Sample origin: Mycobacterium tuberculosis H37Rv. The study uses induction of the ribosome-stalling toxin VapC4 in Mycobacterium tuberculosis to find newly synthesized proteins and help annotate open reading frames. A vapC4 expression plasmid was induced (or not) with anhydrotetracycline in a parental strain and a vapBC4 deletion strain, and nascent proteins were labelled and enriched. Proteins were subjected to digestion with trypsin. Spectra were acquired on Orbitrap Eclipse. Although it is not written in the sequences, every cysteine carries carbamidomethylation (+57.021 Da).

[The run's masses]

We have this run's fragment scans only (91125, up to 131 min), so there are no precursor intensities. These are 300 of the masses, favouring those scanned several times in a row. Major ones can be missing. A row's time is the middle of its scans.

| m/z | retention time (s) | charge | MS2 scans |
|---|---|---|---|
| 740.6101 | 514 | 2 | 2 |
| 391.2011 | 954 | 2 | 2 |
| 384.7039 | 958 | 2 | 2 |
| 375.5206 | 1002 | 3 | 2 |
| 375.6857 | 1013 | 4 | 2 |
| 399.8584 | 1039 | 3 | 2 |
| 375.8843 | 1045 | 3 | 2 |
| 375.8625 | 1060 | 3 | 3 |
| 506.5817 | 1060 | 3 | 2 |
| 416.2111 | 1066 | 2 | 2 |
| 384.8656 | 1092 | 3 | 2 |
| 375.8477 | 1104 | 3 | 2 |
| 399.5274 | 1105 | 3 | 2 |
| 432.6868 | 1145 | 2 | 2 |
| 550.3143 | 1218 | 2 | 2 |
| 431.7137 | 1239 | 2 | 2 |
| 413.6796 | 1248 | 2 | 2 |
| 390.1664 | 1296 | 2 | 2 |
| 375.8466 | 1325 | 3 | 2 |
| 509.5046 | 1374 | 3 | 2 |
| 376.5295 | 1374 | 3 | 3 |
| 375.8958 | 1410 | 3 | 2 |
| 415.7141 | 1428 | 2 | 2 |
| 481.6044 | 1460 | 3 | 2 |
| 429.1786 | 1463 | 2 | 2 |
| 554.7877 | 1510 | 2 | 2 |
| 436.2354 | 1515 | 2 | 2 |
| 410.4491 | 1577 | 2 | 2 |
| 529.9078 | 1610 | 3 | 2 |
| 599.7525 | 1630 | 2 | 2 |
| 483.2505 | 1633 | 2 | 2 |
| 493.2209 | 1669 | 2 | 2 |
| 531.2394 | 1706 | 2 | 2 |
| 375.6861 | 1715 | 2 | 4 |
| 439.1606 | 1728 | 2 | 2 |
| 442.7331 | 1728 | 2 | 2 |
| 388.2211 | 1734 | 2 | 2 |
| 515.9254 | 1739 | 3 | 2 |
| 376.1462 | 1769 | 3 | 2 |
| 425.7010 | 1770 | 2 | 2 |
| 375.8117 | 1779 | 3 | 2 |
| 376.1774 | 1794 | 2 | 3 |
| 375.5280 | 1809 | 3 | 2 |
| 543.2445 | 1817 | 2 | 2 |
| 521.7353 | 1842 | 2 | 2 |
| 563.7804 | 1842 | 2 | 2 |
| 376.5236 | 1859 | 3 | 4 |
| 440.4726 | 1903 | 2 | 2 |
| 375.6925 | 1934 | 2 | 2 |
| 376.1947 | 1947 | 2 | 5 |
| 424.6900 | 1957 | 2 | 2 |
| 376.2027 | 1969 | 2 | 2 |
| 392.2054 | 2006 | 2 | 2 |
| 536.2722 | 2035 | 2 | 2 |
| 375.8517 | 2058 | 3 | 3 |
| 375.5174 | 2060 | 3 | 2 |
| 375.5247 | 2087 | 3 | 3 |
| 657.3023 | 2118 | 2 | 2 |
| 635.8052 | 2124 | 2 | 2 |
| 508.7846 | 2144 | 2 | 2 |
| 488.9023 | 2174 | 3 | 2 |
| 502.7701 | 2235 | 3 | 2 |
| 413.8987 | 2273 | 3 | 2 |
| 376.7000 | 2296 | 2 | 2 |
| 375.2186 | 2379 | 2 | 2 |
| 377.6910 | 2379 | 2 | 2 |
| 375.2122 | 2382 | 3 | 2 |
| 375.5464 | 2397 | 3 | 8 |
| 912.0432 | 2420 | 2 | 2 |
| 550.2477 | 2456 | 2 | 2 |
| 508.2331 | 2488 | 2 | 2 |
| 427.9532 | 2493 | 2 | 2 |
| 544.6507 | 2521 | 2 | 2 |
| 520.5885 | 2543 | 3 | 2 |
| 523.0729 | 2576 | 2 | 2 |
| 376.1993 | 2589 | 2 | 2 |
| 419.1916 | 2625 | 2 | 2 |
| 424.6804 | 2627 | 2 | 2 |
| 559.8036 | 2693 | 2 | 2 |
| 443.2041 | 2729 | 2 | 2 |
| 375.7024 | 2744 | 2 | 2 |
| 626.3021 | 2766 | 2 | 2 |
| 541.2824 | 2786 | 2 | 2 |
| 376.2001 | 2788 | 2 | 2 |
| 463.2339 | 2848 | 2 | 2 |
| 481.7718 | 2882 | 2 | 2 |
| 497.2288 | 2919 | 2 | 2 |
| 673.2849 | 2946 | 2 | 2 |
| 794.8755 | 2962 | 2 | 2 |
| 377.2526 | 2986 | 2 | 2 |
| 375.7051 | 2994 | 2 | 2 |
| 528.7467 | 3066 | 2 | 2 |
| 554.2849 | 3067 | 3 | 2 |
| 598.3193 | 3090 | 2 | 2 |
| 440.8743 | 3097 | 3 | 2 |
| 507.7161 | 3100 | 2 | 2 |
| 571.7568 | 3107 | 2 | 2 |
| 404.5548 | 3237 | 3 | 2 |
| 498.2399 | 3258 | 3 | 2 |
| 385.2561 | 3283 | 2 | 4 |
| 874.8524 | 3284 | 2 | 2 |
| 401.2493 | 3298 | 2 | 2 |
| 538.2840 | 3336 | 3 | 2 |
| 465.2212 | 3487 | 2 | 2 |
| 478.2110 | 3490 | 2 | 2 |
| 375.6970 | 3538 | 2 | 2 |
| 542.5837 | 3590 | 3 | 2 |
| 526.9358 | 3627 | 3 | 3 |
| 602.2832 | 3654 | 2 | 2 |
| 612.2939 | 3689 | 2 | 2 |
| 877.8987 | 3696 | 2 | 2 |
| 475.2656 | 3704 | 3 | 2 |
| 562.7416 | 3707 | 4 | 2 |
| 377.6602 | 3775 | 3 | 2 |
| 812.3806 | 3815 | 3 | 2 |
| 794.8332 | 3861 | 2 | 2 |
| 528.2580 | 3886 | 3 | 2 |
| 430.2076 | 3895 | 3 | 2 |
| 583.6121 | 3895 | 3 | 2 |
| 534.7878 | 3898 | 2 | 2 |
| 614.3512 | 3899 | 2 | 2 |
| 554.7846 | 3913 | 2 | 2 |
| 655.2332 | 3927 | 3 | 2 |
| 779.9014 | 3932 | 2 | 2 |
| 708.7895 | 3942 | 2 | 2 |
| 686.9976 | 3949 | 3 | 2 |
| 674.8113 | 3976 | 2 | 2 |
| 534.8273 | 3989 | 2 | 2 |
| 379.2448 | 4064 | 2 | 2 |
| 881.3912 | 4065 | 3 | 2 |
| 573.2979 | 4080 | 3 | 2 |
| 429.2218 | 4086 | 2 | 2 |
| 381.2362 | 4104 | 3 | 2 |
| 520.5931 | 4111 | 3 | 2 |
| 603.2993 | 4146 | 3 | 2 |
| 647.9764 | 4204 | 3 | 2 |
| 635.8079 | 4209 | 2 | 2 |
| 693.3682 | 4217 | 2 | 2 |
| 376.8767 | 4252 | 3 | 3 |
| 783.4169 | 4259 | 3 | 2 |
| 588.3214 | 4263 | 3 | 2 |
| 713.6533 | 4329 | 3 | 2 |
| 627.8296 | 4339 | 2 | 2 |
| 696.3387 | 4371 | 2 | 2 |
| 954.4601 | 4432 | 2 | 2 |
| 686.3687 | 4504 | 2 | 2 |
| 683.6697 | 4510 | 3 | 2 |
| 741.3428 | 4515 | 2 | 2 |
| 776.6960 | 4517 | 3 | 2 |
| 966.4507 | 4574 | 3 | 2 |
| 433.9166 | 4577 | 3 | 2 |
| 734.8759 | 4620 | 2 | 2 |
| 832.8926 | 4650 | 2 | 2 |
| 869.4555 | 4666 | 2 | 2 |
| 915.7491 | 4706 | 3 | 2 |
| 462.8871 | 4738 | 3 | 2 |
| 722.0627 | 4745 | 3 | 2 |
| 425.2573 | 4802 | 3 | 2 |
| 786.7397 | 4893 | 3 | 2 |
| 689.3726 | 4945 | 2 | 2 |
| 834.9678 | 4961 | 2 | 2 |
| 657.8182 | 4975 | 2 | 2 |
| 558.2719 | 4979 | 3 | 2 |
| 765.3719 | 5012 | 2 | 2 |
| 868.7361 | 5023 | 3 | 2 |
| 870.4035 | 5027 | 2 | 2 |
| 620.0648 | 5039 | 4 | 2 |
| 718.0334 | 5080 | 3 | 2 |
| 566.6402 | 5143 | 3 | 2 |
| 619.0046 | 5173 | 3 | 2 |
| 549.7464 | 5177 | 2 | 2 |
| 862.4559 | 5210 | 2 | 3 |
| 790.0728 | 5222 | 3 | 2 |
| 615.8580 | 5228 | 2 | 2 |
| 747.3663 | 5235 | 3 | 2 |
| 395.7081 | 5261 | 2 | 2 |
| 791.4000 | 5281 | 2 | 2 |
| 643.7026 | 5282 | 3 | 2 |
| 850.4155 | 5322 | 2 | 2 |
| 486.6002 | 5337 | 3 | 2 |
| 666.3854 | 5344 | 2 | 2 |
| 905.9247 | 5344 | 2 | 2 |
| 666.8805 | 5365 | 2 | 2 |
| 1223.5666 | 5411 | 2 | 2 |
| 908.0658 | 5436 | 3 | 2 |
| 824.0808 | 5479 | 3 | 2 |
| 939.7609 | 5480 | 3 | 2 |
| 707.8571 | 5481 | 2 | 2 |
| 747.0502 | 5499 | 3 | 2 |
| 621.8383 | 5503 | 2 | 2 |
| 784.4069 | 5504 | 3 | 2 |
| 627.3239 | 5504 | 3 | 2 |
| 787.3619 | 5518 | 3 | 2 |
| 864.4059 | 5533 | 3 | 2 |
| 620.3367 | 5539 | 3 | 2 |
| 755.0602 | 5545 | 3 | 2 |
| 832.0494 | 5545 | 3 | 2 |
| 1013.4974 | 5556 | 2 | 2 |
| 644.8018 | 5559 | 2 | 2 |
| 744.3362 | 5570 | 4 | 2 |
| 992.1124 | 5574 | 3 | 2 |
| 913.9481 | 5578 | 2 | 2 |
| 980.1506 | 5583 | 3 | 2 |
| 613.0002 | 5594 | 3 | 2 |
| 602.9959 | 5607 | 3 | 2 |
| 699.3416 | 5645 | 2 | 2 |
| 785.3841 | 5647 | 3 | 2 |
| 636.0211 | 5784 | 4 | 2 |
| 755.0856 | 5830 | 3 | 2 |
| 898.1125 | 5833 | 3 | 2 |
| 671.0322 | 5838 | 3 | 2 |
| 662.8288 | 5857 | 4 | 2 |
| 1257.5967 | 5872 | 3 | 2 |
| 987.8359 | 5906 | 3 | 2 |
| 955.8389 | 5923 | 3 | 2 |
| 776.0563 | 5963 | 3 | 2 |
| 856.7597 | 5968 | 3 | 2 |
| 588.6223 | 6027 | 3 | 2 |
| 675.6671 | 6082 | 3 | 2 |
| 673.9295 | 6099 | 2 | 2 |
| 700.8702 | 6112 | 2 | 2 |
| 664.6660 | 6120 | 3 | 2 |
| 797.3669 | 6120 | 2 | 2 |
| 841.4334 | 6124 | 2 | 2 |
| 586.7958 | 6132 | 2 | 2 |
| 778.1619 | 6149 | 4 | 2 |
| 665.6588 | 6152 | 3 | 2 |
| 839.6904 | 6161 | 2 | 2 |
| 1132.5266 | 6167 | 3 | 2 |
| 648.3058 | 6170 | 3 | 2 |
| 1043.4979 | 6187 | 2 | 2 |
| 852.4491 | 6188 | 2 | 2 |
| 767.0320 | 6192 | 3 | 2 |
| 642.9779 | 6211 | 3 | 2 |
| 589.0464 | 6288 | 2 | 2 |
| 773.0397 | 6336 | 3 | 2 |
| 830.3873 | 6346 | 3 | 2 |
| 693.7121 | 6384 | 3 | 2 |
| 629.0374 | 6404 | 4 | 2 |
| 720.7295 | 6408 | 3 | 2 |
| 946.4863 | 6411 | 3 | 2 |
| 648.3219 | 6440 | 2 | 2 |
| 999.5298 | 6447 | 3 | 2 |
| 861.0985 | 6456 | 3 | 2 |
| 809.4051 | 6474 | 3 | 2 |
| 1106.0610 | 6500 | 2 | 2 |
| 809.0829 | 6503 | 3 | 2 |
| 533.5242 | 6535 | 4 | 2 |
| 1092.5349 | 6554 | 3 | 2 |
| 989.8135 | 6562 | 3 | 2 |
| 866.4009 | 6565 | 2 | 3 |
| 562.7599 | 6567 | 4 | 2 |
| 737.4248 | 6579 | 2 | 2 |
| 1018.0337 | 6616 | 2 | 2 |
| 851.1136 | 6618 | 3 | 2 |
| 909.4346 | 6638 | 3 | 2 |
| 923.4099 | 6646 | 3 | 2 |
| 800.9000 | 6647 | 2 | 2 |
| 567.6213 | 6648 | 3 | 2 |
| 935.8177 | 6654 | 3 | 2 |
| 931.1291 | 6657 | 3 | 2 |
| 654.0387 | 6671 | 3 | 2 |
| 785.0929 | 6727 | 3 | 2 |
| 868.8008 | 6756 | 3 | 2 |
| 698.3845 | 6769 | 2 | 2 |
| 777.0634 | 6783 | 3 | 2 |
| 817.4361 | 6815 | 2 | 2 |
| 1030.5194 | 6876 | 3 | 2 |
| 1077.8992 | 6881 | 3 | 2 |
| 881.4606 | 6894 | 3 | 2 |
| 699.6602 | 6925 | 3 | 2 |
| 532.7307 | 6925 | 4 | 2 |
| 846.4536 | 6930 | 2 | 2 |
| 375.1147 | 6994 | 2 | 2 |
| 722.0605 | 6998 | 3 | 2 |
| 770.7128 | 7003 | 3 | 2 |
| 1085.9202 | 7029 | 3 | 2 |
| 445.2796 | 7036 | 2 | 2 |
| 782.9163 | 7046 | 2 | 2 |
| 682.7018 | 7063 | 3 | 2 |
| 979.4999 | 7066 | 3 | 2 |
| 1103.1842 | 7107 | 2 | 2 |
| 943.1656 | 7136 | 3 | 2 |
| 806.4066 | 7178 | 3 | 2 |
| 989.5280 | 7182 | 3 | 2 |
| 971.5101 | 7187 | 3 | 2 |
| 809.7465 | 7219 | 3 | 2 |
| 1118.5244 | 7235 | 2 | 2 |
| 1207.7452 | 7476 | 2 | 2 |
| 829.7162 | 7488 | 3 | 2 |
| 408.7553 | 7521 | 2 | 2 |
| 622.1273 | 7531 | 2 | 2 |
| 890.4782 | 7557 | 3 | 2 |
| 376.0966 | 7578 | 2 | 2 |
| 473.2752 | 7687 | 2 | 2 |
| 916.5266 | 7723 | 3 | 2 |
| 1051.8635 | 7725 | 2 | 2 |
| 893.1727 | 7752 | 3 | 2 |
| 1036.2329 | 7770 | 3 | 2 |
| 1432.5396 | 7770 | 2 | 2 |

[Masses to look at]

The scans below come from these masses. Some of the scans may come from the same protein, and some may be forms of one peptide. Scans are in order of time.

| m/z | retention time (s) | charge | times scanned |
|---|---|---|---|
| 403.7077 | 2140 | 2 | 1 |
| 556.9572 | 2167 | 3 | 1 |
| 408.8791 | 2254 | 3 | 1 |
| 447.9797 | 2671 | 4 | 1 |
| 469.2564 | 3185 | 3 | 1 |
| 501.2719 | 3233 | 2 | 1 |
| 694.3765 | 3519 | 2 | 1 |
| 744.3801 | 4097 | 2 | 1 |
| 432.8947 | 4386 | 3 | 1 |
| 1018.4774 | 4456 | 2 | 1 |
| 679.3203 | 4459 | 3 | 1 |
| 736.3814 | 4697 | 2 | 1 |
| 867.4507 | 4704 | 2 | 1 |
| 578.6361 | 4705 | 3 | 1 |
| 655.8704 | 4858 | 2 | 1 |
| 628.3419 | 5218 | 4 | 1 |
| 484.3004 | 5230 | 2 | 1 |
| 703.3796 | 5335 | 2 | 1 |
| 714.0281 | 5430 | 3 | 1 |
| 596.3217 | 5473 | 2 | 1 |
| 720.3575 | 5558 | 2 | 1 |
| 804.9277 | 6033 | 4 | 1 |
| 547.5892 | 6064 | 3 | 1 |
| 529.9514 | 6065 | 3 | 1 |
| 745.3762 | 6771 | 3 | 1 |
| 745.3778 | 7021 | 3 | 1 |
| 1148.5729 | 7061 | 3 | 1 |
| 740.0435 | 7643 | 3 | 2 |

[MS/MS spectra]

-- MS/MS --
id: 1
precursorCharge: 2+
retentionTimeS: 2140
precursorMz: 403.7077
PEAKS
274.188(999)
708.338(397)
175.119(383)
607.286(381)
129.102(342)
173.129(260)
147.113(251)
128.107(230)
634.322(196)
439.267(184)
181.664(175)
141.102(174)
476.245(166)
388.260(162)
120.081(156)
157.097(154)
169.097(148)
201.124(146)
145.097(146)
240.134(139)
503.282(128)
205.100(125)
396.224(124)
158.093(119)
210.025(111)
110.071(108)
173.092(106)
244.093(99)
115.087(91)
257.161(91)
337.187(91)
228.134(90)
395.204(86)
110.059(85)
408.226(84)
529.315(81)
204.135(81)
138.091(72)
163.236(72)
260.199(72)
Proposed sequence: ATMDGALK
Confidence: 90%
Next best: -
From: Penicillin-binding protein 1A (ponA1, P71707)
Annotated peaks: {"y1-H2O": 129.102, "a2": 145.097, "y1": 147.113, "b2": 173.092, "y2": 260.199, "y4": 388.260, "y5": 503.282, "y6": 634.322}

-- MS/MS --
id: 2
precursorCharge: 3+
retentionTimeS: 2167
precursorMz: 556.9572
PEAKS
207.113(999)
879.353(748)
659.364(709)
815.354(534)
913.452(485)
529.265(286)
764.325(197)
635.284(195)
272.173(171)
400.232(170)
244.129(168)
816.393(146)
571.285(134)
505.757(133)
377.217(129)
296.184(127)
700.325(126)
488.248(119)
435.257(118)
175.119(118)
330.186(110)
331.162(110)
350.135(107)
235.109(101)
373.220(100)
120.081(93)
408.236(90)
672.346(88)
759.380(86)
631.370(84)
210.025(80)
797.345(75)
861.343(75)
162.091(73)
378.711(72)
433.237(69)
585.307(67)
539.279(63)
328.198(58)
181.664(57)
Proposed sequence: RPPGPPGPPGSSGQPAGR
Confidence: 99%
Next best: -
From: Penicillin-binding protein 1A (ponA1, P71707)
Annotated peaks: {"y1": 175.119, "b7²⁺": 330.186, "b8²⁺": 378.711, "y4": 400.232, "b4": 408.236, "y11²⁺": 505.757, "b13²⁺": 571.285, "y6": 585.307, "a7": 631.370, "b7": 659.364, "y7": 672.346, "y8": 759.380, "y9": 816.393, "y10": 913.452}
Probable co-eluting peptide: SFDEM[Oxidation]DTPR, 2+, precursor 557.23. Ions: b2 235.109, y2 272.173, b3 350.135, y3 373.220, y4 488.248, y5 635.284, y6 764.325, y7 879.353

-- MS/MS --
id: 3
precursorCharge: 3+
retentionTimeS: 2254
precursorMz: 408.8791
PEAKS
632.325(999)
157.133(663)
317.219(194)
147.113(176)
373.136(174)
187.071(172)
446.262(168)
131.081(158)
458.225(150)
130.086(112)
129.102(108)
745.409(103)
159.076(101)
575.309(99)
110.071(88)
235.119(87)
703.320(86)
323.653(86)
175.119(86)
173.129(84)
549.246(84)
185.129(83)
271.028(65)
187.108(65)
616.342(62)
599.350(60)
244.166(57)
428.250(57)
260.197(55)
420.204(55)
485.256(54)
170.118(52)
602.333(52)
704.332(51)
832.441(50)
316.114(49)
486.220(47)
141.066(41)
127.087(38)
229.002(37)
Proposed sequence: SAPHADSIEAVK
Confidence: 99%
Next best: -
From: Penicillin-binding protein 1A (ponA1, P71707)
Annotated peaks: {"imm H": 110.071, "y1-H2O": 129.102, "y1-NH3": 130.086, "a2": 131.081, "b2-H2O": 141.066, "y1": 147.113, "b2": 159.076, "y3": 317.219, "y4-H2O": 428.250, "y4": 446.262, "y9²⁺": 485.256, "y8": 832.441}

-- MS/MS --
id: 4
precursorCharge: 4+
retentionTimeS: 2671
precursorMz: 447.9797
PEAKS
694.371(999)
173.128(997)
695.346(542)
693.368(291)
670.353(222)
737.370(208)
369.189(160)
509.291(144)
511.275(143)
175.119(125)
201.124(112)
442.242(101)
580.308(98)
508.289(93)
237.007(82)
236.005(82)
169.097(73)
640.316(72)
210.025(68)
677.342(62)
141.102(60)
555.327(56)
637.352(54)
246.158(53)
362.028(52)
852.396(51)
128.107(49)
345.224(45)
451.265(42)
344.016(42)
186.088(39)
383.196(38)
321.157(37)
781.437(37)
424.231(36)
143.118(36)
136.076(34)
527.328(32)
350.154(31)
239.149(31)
Proposed sequence: RPSTLDPAVDPEGAHAR
Confidence: 99%
Next best: -
From: Penicillin-binding protein 1A (ponA1, P71707)
Annotated peaks: {"y1": 175.119, "y2": 246.158, "y7²⁺": 369.189, "DPAV internal": 383.196, "b4-H2O": 424.231, "b4": 442.242, "y5": 511.275, "a5": 527.328, "b5": 555.327, "y6": 640.316, "b6": 670.353, "y7": 737.370, "y8": 852.396}

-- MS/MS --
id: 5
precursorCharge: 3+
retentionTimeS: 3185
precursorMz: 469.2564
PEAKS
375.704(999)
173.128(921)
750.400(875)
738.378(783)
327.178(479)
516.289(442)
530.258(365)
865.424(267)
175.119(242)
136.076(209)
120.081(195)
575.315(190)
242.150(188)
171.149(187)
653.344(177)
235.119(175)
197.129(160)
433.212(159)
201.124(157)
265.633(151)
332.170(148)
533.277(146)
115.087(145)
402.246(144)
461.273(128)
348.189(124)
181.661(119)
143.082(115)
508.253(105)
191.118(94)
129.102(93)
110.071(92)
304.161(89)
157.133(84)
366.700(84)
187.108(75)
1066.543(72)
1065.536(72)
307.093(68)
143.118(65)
Proposed sequence: AAVVSIDPHNGAVR
Confidence: 99%
Next best: -
From: Penicillin-binding protein 1A (ponA1, P71707)
Annotated peaks: {"imm H": 110.071, "a2": 115.087, "b2": 143.082, "y1": 175.119, "VS internal": 187.108, "PH internal": 235.119, "b3": 242.150, "y6²⁺": 327.178, "y7²⁺": 375.704, "y4": 402.246, "y5": 516.289, "y10²⁺": 533.277, "y6": 653.344, "y7": 750.400, "y8": 865.424, "y10": 1065.536, "y10+i": 1066.543}
Probable co-eluting peptide: SLYNLGGSK, 2+, precursor 469.75. Ions: b2 201.124, y4 348.189, y5 461.273, y6 575.315, y7 738.378

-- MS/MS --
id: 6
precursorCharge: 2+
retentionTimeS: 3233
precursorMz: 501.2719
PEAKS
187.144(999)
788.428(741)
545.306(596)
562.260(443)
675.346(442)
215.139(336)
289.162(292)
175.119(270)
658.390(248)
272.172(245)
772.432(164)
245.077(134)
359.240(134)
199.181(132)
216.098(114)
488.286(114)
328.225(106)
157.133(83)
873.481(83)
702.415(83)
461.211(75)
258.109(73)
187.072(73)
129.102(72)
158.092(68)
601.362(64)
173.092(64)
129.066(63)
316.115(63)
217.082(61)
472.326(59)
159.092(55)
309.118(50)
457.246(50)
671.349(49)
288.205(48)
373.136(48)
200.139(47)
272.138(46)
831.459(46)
Proposed sequence: GATNLGEALR
Confidence: 99%
Next best: -
From: Pyridoxal 5'-phosphate synthase subunit PdxS (pdxS, P9WII9)
Annotated peaks: {"b2": 129.066, "y1-NH3": 158.092, "y1": 175.119, "GEA internal": 258.109, "y2": 288.205, "y3": 359.240, "b5": 457.246, "y4": 488.286, "y5": 545.306, "y6": 658.390, "y7": 772.432, "y8": 873.481}

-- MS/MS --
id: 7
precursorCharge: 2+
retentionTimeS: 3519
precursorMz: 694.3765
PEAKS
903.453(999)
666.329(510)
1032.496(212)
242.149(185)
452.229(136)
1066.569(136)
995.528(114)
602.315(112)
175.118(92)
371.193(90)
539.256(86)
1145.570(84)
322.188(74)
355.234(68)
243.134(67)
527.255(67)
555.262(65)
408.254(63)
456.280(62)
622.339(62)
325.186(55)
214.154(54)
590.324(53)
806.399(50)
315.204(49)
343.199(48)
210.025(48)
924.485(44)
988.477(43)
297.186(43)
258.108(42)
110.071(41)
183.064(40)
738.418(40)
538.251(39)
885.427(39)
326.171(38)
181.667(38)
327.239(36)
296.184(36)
Proposed sequence: ALHAAADELLAHR
Confidence: 99%
Next best: -
From: Gamma-glutamyl phosphate reductase (proA, P9WHV1)
Annotated peaks: {"imm H": 110.071, "y1": 175.118, "b3": 322.188, "y11²⁺": 602.315, "y6": 738.418, "y8": 924.485, "y9": 995.528, "y10": 1066.569}
Probable co-eluting peptide: AGILEPSETSQVR, 2+, precursor 693.86. Ions: b3 242.149, b4 355.234, y5 590.324, y7 806.399, y8 903.453, y9 1032.496

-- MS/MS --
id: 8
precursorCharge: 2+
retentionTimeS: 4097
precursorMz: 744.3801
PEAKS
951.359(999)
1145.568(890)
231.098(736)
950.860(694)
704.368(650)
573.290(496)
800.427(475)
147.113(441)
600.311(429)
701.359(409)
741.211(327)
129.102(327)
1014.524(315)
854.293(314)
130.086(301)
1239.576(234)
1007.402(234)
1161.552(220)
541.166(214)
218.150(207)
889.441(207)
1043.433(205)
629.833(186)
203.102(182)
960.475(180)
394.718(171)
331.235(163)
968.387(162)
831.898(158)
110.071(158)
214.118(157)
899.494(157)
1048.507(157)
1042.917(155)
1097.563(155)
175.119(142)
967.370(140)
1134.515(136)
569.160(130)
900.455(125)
Proposed sequence: GGVIM[Oxidation]DVVTPEQAR
Confidence: 99%
Next best: -
From: Pyridoxal 5'-phosphate synthase subunit PdxS (pdxS, P9WII9)
Annotated peaks: {"y1": 175.119, "b3": 214.118, "y5": 600.311, "y6": 701.359, "y7": 800.427, "y8": 899.494, "y9": 1014.524, "y10-CH4SO": 1097.563, "y10": 1161.552}

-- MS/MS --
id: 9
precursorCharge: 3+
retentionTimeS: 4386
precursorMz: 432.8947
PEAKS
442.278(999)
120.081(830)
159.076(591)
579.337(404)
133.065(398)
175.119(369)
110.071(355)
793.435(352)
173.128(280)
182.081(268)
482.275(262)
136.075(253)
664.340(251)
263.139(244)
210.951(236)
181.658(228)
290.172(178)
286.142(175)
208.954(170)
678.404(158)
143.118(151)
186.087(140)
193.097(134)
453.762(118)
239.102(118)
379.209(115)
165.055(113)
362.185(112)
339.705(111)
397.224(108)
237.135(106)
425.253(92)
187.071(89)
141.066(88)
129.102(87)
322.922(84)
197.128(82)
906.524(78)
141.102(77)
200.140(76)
Proposed sequence: DAFGLDVHPAVR
Confidence: 99%
Next best: -
From: Uncharacterized protein Rv3785 (Rv3785, P9WKX1)
Annotated peaks: {"imm H": 110.071, "imm F": 120.081, "a2": 159.076, "y1": 175.119, "b2": 187.071, "VH internal": 237.135, "GLD internal": 286.142, "y5²⁺": 290.172, "y6²⁺": 339.705, "y7²⁺": 397.224, "y4-NH3": 425.253, "y4": 442.278, "y8²⁺": 453.762, "y9²⁺": 482.275, "y5": 579.337, "y6": 678.404, "y7": 793.435, "y8": 906.524}

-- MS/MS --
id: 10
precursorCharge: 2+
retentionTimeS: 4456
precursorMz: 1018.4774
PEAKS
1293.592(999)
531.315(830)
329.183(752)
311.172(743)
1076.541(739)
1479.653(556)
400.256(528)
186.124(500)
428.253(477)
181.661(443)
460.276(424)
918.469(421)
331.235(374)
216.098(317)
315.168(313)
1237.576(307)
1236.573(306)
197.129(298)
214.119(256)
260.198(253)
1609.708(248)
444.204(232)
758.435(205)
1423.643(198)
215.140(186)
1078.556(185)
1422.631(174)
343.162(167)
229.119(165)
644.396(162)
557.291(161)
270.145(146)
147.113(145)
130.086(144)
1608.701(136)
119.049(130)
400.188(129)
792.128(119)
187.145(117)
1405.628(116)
Proposed sequence: ITNVEGEGCGTCNIAEALK
Confidence: 99%
Next best: -
From: Penicillin-binding protein 1A (ponA1, P71707)
Annotated peaks: {"y1-NH3": 130.086, "y1": 147.113, "NV-CO internal": 186.124, "a2": 187.145, "b2-H2O": 197.129, "NV internal": 214.119, "b2": 215.140, "TN internal": 216.098, "VE internal": 229.119, "y2": 260.198, "b3-H2O": 311.172, "TNV internal": 315.168, "b3": 329.183, "y3": 331.235, "NVE internal": 343.162, "a4": 400.256, "b4": 428.253, "y4": 460.276, "y5": 531.315, "b5": 557.291, "y6": 644.396, "y7": 758.435, "y8": 918.469, "y10": 1076.541, "y11": 1236.573, "y11+i": 1237.576, "y12": 1293.592, "y13-NH3": 1405.628, "y13": 1422.631, "y13+i": 1423.643, "y14": 1479.653, "y15": 1608.701, "y15+i": 1609.708}

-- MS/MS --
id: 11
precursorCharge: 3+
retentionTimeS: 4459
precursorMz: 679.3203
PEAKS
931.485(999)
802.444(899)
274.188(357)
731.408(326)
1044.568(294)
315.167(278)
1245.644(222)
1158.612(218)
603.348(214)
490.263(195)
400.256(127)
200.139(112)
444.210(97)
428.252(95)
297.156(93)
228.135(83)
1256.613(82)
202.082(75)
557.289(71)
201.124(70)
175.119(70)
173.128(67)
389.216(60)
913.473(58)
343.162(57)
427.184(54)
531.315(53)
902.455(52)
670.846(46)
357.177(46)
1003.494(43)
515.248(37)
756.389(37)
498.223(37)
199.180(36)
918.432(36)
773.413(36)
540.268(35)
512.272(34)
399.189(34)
The same neutral mass as scan 10, in a different charge state and at about the same time. The peaks in common include scan 10's b4, b5 and y5.
Proposed sequence: ITNVEGEGCGTCNIAEALK
Confidence: 60%
Next best: another sequence or form (40%)
From: Penicillin-binding protein 1A (ponA1, P71707), if the peptide is right
Annotated peaks: {"a4": 400.256, "b4": 428.252, "y5": 531.315, "b5-NH3": 540.268, "b5": 557.289}

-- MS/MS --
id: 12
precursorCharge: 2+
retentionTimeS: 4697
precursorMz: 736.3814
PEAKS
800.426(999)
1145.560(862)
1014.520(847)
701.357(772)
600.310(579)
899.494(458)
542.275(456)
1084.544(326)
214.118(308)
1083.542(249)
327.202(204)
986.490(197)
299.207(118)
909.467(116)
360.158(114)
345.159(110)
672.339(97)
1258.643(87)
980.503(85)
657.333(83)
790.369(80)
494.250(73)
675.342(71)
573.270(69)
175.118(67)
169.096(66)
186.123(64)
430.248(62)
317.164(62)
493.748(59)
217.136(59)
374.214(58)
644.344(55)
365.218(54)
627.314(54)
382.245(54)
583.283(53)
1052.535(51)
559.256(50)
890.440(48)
Compared with scan 8, this peptide measures about 16.00 Da lighter. The peaks in common include scan 8's b3, y1, y5, y6, y7, y8 and y9. Shifted by that mass: scan 8's y10 to 1145.560.
Proposed sequence: GGVIMDVVTPEQAR
Confidence: 99%
Next best: -
From: Pyridoxal 5'-phosphate synthase subunit PdxS (pdxS, P9WII9)
Annotated peaks: {"y1": 175.118, "a3": 186.123, "b3": 214.118, "a4": 299.207, "b4": 327.202, "IMD internal": 360.158, "y3": 374.214, "b6": 573.270, "y5-NH3": 583.283, "y5": 600.310, "a7": 644.344, "b7": 672.339, "y6": 701.357, "y7": 800.426, "y8": 899.494, "y9": 1014.520, "y10": 1145.560, "y11": 1258.643}
Probable co-eluting peptide: LPEVGVAGEGAAAPPVDVSEANR, 3+, precursor 735.71. Ions: y6 675.342, y7 790.369, b10 909.467, b11 980.503, y9 986.490, y10 1083.542

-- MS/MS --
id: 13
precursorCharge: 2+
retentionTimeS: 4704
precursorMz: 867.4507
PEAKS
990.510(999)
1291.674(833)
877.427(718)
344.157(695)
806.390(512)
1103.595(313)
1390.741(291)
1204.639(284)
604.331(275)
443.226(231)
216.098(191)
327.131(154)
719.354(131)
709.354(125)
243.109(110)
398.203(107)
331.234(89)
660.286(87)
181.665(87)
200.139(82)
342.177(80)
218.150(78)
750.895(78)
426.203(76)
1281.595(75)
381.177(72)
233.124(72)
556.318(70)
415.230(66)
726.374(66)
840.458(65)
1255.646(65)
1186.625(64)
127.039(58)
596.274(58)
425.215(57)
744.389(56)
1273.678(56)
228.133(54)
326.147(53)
Proposed sequence: TNQVSTILASDGSEIAK
Confidence: 99%
Next best: -
From: Penicillin-binding protein 1A (ponA1, P71707)
Annotated peaks: {"y2-H2O": 200.139, "b2": 216.098, "y2": 218.150, "QV internal": 228.133, "NQ internal": 243.109, "b3-H2O": 326.147, "b3-NH3": 327.131, "y3": 331.234, "NQV internal": 342.177, "b3": 344.157, "a4": 415.230, "b4-H2O": 425.215, "b4-NH3": 426.203, "b4": 443.226, "y6": 604.331, "y7": 719.354, "b7-H2O": 726.374, "b7": 744.389, "y15-H2O²⁺": 750.895, "y8": 806.390, "y9": 877.427, "y10": 990.510, "y11": 1103.595, "y12-H2O": 1186.625, "y12": 1204.639, "y13": 1291.674, "y14": 1390.741}

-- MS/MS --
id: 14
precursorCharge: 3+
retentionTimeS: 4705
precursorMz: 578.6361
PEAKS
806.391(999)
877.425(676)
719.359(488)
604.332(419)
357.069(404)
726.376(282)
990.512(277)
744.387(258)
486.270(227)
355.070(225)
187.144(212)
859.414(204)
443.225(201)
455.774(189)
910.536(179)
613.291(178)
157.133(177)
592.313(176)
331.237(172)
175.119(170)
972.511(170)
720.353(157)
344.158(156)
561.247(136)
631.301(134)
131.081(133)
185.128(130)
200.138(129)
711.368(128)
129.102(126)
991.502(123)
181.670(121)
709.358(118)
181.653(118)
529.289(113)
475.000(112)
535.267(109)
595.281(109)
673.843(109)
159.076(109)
Same neutral mass as scan 13, at another charge and at about the same time. The peaks in common include scan 13's b4, b7, y3, y6, y7, y8, y9 and y10.
Proposed sequence: TNQVSTILASDGSEIAK
Confidence: 99%
Next best: -
From: Penicillin-binding protein 1A (ponA1, P71707)
Annotated peaks: {"y1-H2O": 129.102, "AS-CO internal": 131.081, "LA-CO internal": 157.133, "AS internal": 159.076, "LA internal": 185.128, "y2-H2O": 200.138, "y3": 331.237, "b3": 344.158, "b4": 443.225, "y5-H2O": 529.289, "y6": 604.332, "b6-H2O": 613.291, "b6": 631.301, "y7": 719.359, "b7-H2O": 726.376, "b7": 744.387, "y8": 806.391, "y9-H2O": 859.414, "y9": 877.425, "y10-H2O": 972.511, "y10": 990.512}

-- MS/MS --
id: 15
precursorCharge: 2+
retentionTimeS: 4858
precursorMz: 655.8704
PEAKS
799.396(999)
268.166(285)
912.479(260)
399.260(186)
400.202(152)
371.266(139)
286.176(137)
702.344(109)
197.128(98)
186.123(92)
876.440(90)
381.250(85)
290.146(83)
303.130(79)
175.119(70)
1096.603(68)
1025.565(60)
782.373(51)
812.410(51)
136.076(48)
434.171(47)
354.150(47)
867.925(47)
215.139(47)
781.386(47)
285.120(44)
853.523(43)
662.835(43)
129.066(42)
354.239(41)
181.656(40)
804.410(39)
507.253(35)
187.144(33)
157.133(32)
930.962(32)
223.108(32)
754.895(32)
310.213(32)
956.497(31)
Proposed sequence: LTAILPPVTDDR
Confidence: 99%
Next best: -
From: Penicillin-binding protein 1A (ponA1, P71707)
Annotated peaks: {"y1": 175.119, "a2": 187.144, "b2-H2O": 197.128, "b2": 215.139, "b3-H2O": 268.166, "b3": 286.176, "y2": 290.146, "a4": 371.266, "b4-H2O": 381.250, "b4": 399.260, "y7²⁺": 400.202, "y6": 702.344, "y7-H2O": 781.386, "y7-NH3": 782.373, "y7": 799.396, "y8": 912.479, "y9": 1025.565, "y10": 1096.603}

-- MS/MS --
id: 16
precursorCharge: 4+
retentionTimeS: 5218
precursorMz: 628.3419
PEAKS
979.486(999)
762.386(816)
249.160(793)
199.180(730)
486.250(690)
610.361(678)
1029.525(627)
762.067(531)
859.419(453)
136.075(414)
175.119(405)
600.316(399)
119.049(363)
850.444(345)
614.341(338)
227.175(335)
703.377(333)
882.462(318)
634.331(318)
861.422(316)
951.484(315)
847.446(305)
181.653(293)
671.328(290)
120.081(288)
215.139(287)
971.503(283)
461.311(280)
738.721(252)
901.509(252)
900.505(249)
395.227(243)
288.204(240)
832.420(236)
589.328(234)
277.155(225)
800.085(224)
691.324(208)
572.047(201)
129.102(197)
Proposed sequence: LLAALQHAGVTVHLDPDEADLRR
Confidence: 90%
Next best: -
From: Gamma-glutamyl phosphate reductase (proA, P9WHV1)
Annotated peaks: {"y1": 175.119, "a2": 199.180, "b2": 227.175, "y8²⁺": 486.250, "y10²⁺": 600.316, "y17³⁺": 634.331, "y21³⁺": 762.067, "y16²⁺": 882.462, "y8": 971.503}

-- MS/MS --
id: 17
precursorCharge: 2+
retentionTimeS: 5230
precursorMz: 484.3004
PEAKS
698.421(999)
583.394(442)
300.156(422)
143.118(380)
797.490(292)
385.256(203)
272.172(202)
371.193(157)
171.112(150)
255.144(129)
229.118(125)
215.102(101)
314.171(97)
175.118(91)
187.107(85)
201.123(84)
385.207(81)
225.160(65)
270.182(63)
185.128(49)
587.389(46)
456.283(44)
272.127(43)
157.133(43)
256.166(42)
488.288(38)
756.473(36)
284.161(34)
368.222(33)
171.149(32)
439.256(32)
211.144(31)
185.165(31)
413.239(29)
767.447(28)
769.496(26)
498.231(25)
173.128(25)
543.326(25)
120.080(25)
Proposed sequence: GLVDVVIPR
Confidence: 99%
Next best: -
From: Gamma-glutamyl phosphate reductase (proA, P9WHV1)
Annotated peaks: {"a2": 143.118, "b2": 171.112, "y1": 175.118, "VD-CO internal": 187.107, "IP internal": 211.144, "VD internal": 215.102, "y2-NH3": 255.144, "b3": 270.182, "y2": 272.172, "VDV internal": 314.171, "b4": 385.207, "y3": 385.256, "VDVV internal": 413.239, "y5": 583.394, "y6": 698.421, "y7": 797.490}

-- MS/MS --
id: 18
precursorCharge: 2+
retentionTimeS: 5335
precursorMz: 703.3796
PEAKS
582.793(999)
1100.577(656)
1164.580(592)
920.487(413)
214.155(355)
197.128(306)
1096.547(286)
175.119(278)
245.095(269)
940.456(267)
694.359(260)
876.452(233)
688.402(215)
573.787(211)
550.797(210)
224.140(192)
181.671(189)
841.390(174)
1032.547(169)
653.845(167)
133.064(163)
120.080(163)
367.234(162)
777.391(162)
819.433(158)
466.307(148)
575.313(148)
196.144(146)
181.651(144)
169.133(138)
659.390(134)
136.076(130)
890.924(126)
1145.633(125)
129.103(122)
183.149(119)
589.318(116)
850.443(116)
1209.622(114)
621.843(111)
Proposed sequence: VPLGVVGM[Oxidation]IYEGR
Confidence: 99%
Next best: -
From: Gamma-glutamyl phosphate reductase (proA, P9WHV1)
Annotated peaks: {"imm Y": 136.076, "a2": 169.133, "y1": 175.119, "b2": 197.128, "b4": 367.234, "b5": 466.307, "y12-CH4SO²⁺": 621.843, "y12²⁺": 653.845, "y7-CH4SO": 777.391, "y7": 841.390, "y8-CH4SO": 876.452, "y8": 940.456, "y10-CH4SO": 1032.547, "y10": 1096.547, "y11-CH4SO": 1145.633, "y11": 1209.622}

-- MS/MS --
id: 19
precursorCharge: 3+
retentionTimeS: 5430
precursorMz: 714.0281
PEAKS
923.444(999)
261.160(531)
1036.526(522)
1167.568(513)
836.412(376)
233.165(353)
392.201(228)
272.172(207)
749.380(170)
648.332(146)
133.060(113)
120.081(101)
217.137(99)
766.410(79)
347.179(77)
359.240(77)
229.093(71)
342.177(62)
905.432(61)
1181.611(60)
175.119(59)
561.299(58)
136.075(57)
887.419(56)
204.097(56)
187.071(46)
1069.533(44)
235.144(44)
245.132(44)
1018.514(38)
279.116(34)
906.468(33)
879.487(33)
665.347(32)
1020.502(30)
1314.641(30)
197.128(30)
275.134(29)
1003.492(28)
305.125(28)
Proposed sequence: NNLFGGDLQGGSTITQQYVK
Confidence: 90%
Next best: -
From: Penicillin-binding protein 1A (ponA1, P71707)
Annotated peaks: {"imm F": 120.081, "imm Y": 136.075, "b2": 229.093, "b3": 342.177, "y5-NH3": 648.332, "y6-NH3": 749.380, "y6": 766.410, "y7": 879.487, "y11": 1181.611}

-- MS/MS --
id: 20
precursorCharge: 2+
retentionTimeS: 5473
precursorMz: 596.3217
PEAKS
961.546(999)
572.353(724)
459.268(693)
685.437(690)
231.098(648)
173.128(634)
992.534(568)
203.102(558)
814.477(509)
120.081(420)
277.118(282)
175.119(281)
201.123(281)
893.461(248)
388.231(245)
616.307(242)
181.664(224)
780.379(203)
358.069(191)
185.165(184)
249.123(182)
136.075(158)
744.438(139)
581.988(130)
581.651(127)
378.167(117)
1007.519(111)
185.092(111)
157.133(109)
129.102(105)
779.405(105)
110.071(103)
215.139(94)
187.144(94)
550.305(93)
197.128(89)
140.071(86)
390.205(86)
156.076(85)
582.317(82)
Proposed sequence: TEFELLAAAAR
Confidence: 99%
Next best: -
From: Uncharacterized protein Rv3785 (Rv3785, P9WKX1)
Annotated peaks: {"imm F": 120.081, "y1": 175.119, "a2": 203.102, "b2": 231.098, "EF-CO internal": 249.123, "EF internal": 277.118, "b3": 378.167, "y4": 388.231, "FEL internal": 390.205, "y5": 459.268, "y6": 572.353, "y7": 685.437, "y8": 814.477, "y9": 961.546}

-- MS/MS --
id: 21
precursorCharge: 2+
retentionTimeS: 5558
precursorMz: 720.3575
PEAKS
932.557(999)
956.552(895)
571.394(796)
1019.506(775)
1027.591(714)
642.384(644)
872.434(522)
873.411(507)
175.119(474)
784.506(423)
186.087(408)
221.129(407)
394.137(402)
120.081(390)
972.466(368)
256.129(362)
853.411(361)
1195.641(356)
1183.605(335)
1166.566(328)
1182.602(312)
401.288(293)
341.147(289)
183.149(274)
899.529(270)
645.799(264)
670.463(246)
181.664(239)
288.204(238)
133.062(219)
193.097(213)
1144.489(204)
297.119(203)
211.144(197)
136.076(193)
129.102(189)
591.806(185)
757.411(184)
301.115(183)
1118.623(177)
Proposed sequence: ATTFFDDPDVLAK
Confidence: 90%
Next best: -
From: Pyridoxal 5'-phosphate synthase subunit PdxS (pdxS, P9WII9)
Annotated peaks: {"imm F": 120.081, "y1-H2O": 129.102, "b3-H2O": 256.129, "y6": 642.384, "y7": 757.411, "y8": 872.434, "y9": 1019.506, "y10": 1166.566}

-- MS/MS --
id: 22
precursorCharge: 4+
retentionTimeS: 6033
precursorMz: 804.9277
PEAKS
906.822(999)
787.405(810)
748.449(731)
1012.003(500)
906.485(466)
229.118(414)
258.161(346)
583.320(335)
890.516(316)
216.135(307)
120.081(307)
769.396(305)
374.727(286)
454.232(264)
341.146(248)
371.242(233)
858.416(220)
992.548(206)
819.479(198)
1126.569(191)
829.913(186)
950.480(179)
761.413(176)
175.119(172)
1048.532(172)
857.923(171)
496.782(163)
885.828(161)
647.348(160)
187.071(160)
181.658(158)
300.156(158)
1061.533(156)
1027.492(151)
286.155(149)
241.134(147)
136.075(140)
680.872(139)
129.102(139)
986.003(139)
Proposed sequence: AALDGAPPM[Oxidation]PPPRDPLEEVTAALAAPPGKPPR isolated at M+1
Confidence: 60%
Next best: another sequence or form (40%)
From: Penicillin-binding protein 1A (ponA1, P71707), if the peptide is right
Annotated peaks: {"y1": 175.119, "ALD internal": 300.156, "DGAP internal": 341.146, "y7²⁺": 374.727, "y7": 748.449, "y8": 819.479, "y9": 890.516, "y26³⁺": 906.485, "y26³⁺+i": 906.822, "b20-NH3²⁺": 1027.492}

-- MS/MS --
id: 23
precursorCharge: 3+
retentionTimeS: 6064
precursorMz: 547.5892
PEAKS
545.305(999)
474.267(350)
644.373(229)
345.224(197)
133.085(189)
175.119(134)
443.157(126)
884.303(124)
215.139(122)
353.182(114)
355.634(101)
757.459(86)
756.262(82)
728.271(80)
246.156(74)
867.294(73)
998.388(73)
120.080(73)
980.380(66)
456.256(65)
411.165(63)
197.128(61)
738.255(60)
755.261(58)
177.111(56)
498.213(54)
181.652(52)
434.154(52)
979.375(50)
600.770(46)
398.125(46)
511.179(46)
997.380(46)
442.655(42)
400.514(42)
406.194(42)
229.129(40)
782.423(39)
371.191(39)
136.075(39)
Proposed sequence: ELQAPYELVAEVAR + an iron(III) ion in place of three protons (+52.911 Da) (site open)
Confidence: 90%
Next best: -
From: Pyridoxal 5'-phosphate synthase subunit PdxS (pdxS, P9WII9)
Annotated peaks: {"imm Y": 136.075, "y1": 175.119, "a2": 215.139, "y2-NH3": 229.129, "y2": 246.156, "y3": 345.224, "b3-H2O": 353.182, "b3": 371.191, "y4-H2O": 456.256, "y4": 474.267, "y5": 545.305, "y6": 644.373, "y7": 757.459, "b7": 884.303, "b8-H2O": 979.375, "b8": 997.380}

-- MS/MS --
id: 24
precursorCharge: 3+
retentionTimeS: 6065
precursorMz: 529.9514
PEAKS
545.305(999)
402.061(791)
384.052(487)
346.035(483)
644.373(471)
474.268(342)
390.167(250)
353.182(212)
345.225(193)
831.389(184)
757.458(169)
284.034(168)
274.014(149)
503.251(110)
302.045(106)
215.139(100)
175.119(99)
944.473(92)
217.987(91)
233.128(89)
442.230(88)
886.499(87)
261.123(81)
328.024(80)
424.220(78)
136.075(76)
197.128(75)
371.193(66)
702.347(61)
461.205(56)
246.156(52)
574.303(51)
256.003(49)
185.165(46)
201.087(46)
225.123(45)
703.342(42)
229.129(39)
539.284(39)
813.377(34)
Relative to scan 23, the neutral mass is about 52.91 Da lighter. Recurring here: that scan's b3, y1, y2, y3, y4, y5, y6 and y7. Moved by the same mass: that scan's b7 to 831.389, b8 to 944.473.
Proposed sequence: ELQAPYELVAEVAR
Confidence: 99%
Next best: -
From: Pyridoxal 5'-phosphate synthase subunit PdxS (pdxS, P9WII9)
Annotated peaks: {"imm Y": 136.075, "y1": 175.119, "AE internal": 201.087, "a2": 215.139, "b2-H2O": 225.123, "y2-NH3": 229.129, "PY-CO internal": 233.128, "y2": 246.156, "PY internal": 261.123, "y3": 345.225, "b3-H2O": 353.182, "b3": 371.193, "PYE internal": 390.167, "b4-H2O": 424.220, "b4": 442.230, "APYE internal": 461.205, "y4": 474.268, "PYEL internal": 503.251, "b5": 539.284, "y5": 545.305, "y6": 644.373, "b6": 702.347, "y7": 757.458, "b7-H2O": 813.377, "b7": 831.389, "y8": 886.499, "b8": 944.473}

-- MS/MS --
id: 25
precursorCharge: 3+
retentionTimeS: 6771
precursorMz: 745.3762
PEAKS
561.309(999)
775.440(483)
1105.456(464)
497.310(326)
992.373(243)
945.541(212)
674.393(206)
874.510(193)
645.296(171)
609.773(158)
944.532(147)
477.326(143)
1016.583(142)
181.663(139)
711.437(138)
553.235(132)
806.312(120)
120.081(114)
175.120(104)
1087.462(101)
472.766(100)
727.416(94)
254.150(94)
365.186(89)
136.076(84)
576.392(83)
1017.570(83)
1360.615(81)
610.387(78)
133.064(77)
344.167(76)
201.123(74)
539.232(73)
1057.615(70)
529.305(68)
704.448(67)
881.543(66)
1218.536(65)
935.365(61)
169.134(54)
Proposed sequence: M[Oxidation]SDPDMIEGIIAAVTIPVM[Oxidation]AK
Confidence: 55%
Next best: MSDPDM[Oxidation]IEGIIAAVTIPVM[Oxidation]AK (45%)
These differ only in where the modification sits.
From: Pyridoxal 5'-phosphate synthase subunit PdxS (pdxS, P9WII9)
Annotated peaks under the best match: {"y2-NH3": 201.123, "PVM[Oxidation] internal": 344.167, "y3": 365.186, "y5-CH4SO": 497.310, "y5": 561.309, "y6": 674.393, "y7-CH4SO": 711.437, "y7": 775.440, "b7": 806.312, "y8": 874.510, "y9-CH4SO": 881.543, "y9": 945.541, "b9": 992.373, "y10": 1016.583, "b10": 1105.456, "b11": 1218.536, "b13": 1360.615}

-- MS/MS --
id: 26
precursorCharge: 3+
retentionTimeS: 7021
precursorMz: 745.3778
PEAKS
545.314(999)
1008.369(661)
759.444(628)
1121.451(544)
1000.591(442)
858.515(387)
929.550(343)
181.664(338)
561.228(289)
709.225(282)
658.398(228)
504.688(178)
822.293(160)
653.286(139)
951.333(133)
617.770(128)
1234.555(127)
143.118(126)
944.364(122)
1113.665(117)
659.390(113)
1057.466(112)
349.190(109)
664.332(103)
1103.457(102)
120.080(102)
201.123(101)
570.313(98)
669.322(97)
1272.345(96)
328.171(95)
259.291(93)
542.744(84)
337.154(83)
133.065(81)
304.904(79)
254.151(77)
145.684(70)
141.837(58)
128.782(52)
Proposed sequence: M[Oxidation]SDPDM[Oxidation]IEGIIAAVTIPVMAK
Confidence: 99%
Next best: -
From: Pyridoxal 5'-phosphate synthase subunit PdxS (pdxS, P9WII9)
Annotated peaks: {"y2-NH3": 201.123, "PVM internal": 328.171, "y3": 349.190, "y5": 545.314, "y6": 658.398, "b6": 709.225, "y7": 759.444, "b7": 822.293, "y8": 858.515, "y9": 929.550, "b9-CH4SO": 944.364, "b8": 951.333, "y10": 1000.591, "b9": 1008.369, "b10-H2O": 1103.457, "y11": 1113.665, "b10": 1121.451}

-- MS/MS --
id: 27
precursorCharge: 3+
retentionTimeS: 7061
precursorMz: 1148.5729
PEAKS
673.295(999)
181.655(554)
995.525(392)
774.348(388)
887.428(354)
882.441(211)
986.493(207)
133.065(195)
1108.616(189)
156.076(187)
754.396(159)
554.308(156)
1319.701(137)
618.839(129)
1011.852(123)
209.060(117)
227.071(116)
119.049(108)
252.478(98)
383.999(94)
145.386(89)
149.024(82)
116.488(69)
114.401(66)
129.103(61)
Proposed sequence: IGHFVEAQILQTLGVDYIDESEVLTPADYAH
Confidence: 90%
Next best: -
From: Pyridoxal 5'-phosphate synthase subunit PdxS (pdxS, P9WII9)
Annotated peaks: {"y1": 156.076, "b5": 554.308, "b11²⁺": 618.839, "y6": 673.295, "b7": 754.396, "y7": 774.348, "b8": 882.441, "y8": 887.428, "y9": 986.493, "b9": 995.525, "b10": 1108.616, "b12-H2O": 1319.701}

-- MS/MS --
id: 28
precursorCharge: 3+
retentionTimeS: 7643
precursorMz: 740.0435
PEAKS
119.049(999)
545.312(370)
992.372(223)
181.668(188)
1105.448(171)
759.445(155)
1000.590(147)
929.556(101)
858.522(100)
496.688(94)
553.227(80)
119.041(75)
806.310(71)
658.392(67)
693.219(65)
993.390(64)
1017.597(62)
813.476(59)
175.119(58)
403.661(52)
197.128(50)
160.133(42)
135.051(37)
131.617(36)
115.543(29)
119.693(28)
Relative to scan 26, this peptide measures about 16.00 Da lighter. Recurring here: scan 26's y5, y6, y7, y8, y9 and y10. Shifted by that mass: scan 26's b6 to 693.219, b9 to 992.372, b10 to 1105.448.
Proposed sequence: M[Oxidation]SDPDMIEGIIAAVTIPVMAK
Confidence: 60%
Next best: MSDPDM[Oxidation]IEGIIAAVTIPVMAK (35%)
These differ only in where the modification sits.
From: Pyridoxal 5'-phosphate synthase subunit PdxS (pdxS, P9WII9)
Annotated peaks under the best match: {"PV internal": 197.128, "y5": 545.312, "y6": 658.392, "b6": 693.219, "y7": 759.445, "b7": 806.310, "y8": 858.522, "y9": 929.556, "b9": 992.372, "y10": 1000.590, "b10": 1105.448}

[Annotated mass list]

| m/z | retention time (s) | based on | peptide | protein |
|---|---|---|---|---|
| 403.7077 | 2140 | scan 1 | ATMDGALK | ponA1 |
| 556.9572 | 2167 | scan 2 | RPPGPPGPPGSSGQPAGR | ponA1 |
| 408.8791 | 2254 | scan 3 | SAPHADSIEAVK | ponA1 |
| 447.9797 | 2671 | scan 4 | RPSTLDPAVDPEGAHAR | ponA1 |
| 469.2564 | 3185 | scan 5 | AAVVSIDPHNGAVR | ponA1 |
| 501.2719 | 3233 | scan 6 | GATNLGEALR | pdxS |
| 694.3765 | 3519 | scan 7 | ALHAAADELLAHR | proA |
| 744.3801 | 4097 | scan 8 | GGVIM[Oxidation]DVVTPEQAR | pdxS |
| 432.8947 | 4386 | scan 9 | DAFGLDVHPAVR | Rv3785 |
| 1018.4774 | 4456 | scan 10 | ITNVEGEGCGTCNIAEALK | ponA1 |
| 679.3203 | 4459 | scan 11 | ITNVEGEGCGTCNIAEALK (uncertain) | ponA1, if the peptide is right |
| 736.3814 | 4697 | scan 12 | GGVIMDVVTPEQAR | pdxS |
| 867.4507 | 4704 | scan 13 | TNQVSTILASDGSEIAK | ponA1 |
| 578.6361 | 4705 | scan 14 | TNQVSTILASDGSEIAK | ponA1 |
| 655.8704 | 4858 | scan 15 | LTAILPPVTDDR | ponA1 |
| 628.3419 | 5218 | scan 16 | LLAALQHAGVTVHLDPDEADLRR | proA |
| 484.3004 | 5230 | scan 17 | GLVDVVIPR | proA |
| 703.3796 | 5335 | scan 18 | VPLGVVGM[Oxidation]IYEGR | proA |
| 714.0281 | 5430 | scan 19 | NNLFGGDLQGGSTITQQYVK | ponA1 |
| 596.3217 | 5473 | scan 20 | TEFELLAAAAR | Rv3785 |
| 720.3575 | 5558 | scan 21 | ATTFFDDPDVLAK | pdxS |
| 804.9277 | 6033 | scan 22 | AALDGAPPM[Oxidation]PPPRDPLEEVTAALAAPPGKPPR isolated at M+1 (uncertain) | ponA1, if the peptide is right |
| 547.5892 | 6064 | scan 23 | ELQAPYELVAEVAR plus an iron(III) ion in place of three protons (+52.911 Da), site not determined | pdxS |
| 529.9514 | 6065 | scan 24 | ELQAPYELVAEVAR | pdxS |
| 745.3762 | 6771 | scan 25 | M[Oxidation]SDPDMIEGIIAAVTIPVM[Oxidation]AK (site uncertain) | pdxS |
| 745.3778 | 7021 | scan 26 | M[Oxidation]SDPDM[Oxidation]IEGIIAAVTIPVMAK | pdxS |
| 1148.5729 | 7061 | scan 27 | IGHFVEAQILQTLGVDYIDESEVLTPADYAH | pdxS |
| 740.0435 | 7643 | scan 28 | M[Oxidation]SDPDMIEGIIAAVTIPVMAK (site uncertain) | pdxS |

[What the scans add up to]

- Scans 1, 2, 3, 4, 5, 10, 13, 14, 15 and 19: 9 peptides of Penicillin-binding protein 1A (ponA1, P71707). These scans cover residues 33-56, 97-114, 169-185, 234-253, 335-351, 452-465, 520-538 and 740-747 of its 820 residues. Scans 11 and 22 may belong here too.
- Scans 6, 8, 12, 21, 23, 24, 25, 26, 27 and 28: 6 peptides of Pyridoxal 5'-phosphate synthase subunit PdxS (pdxS, P9WII9). These scans cover residues 24-37, 66-86, 89-119, 133-142, 193-206 and 259-271 of its 299 residues.
- Scans 7, 16, 17 and 18: 4 peptides of Gamma-glutamyl phosphate reductase (proA, P9WHV1). These scans cover residues 40-52, 123-135, 205-213 and 286-308 of its 415 residues.
- Scans 9 and 20: 2 peptides of Uncharacterized protein Rv3785 (Rv3785, P9WKX1). These scans cover residues 189-211 of its 357 residues.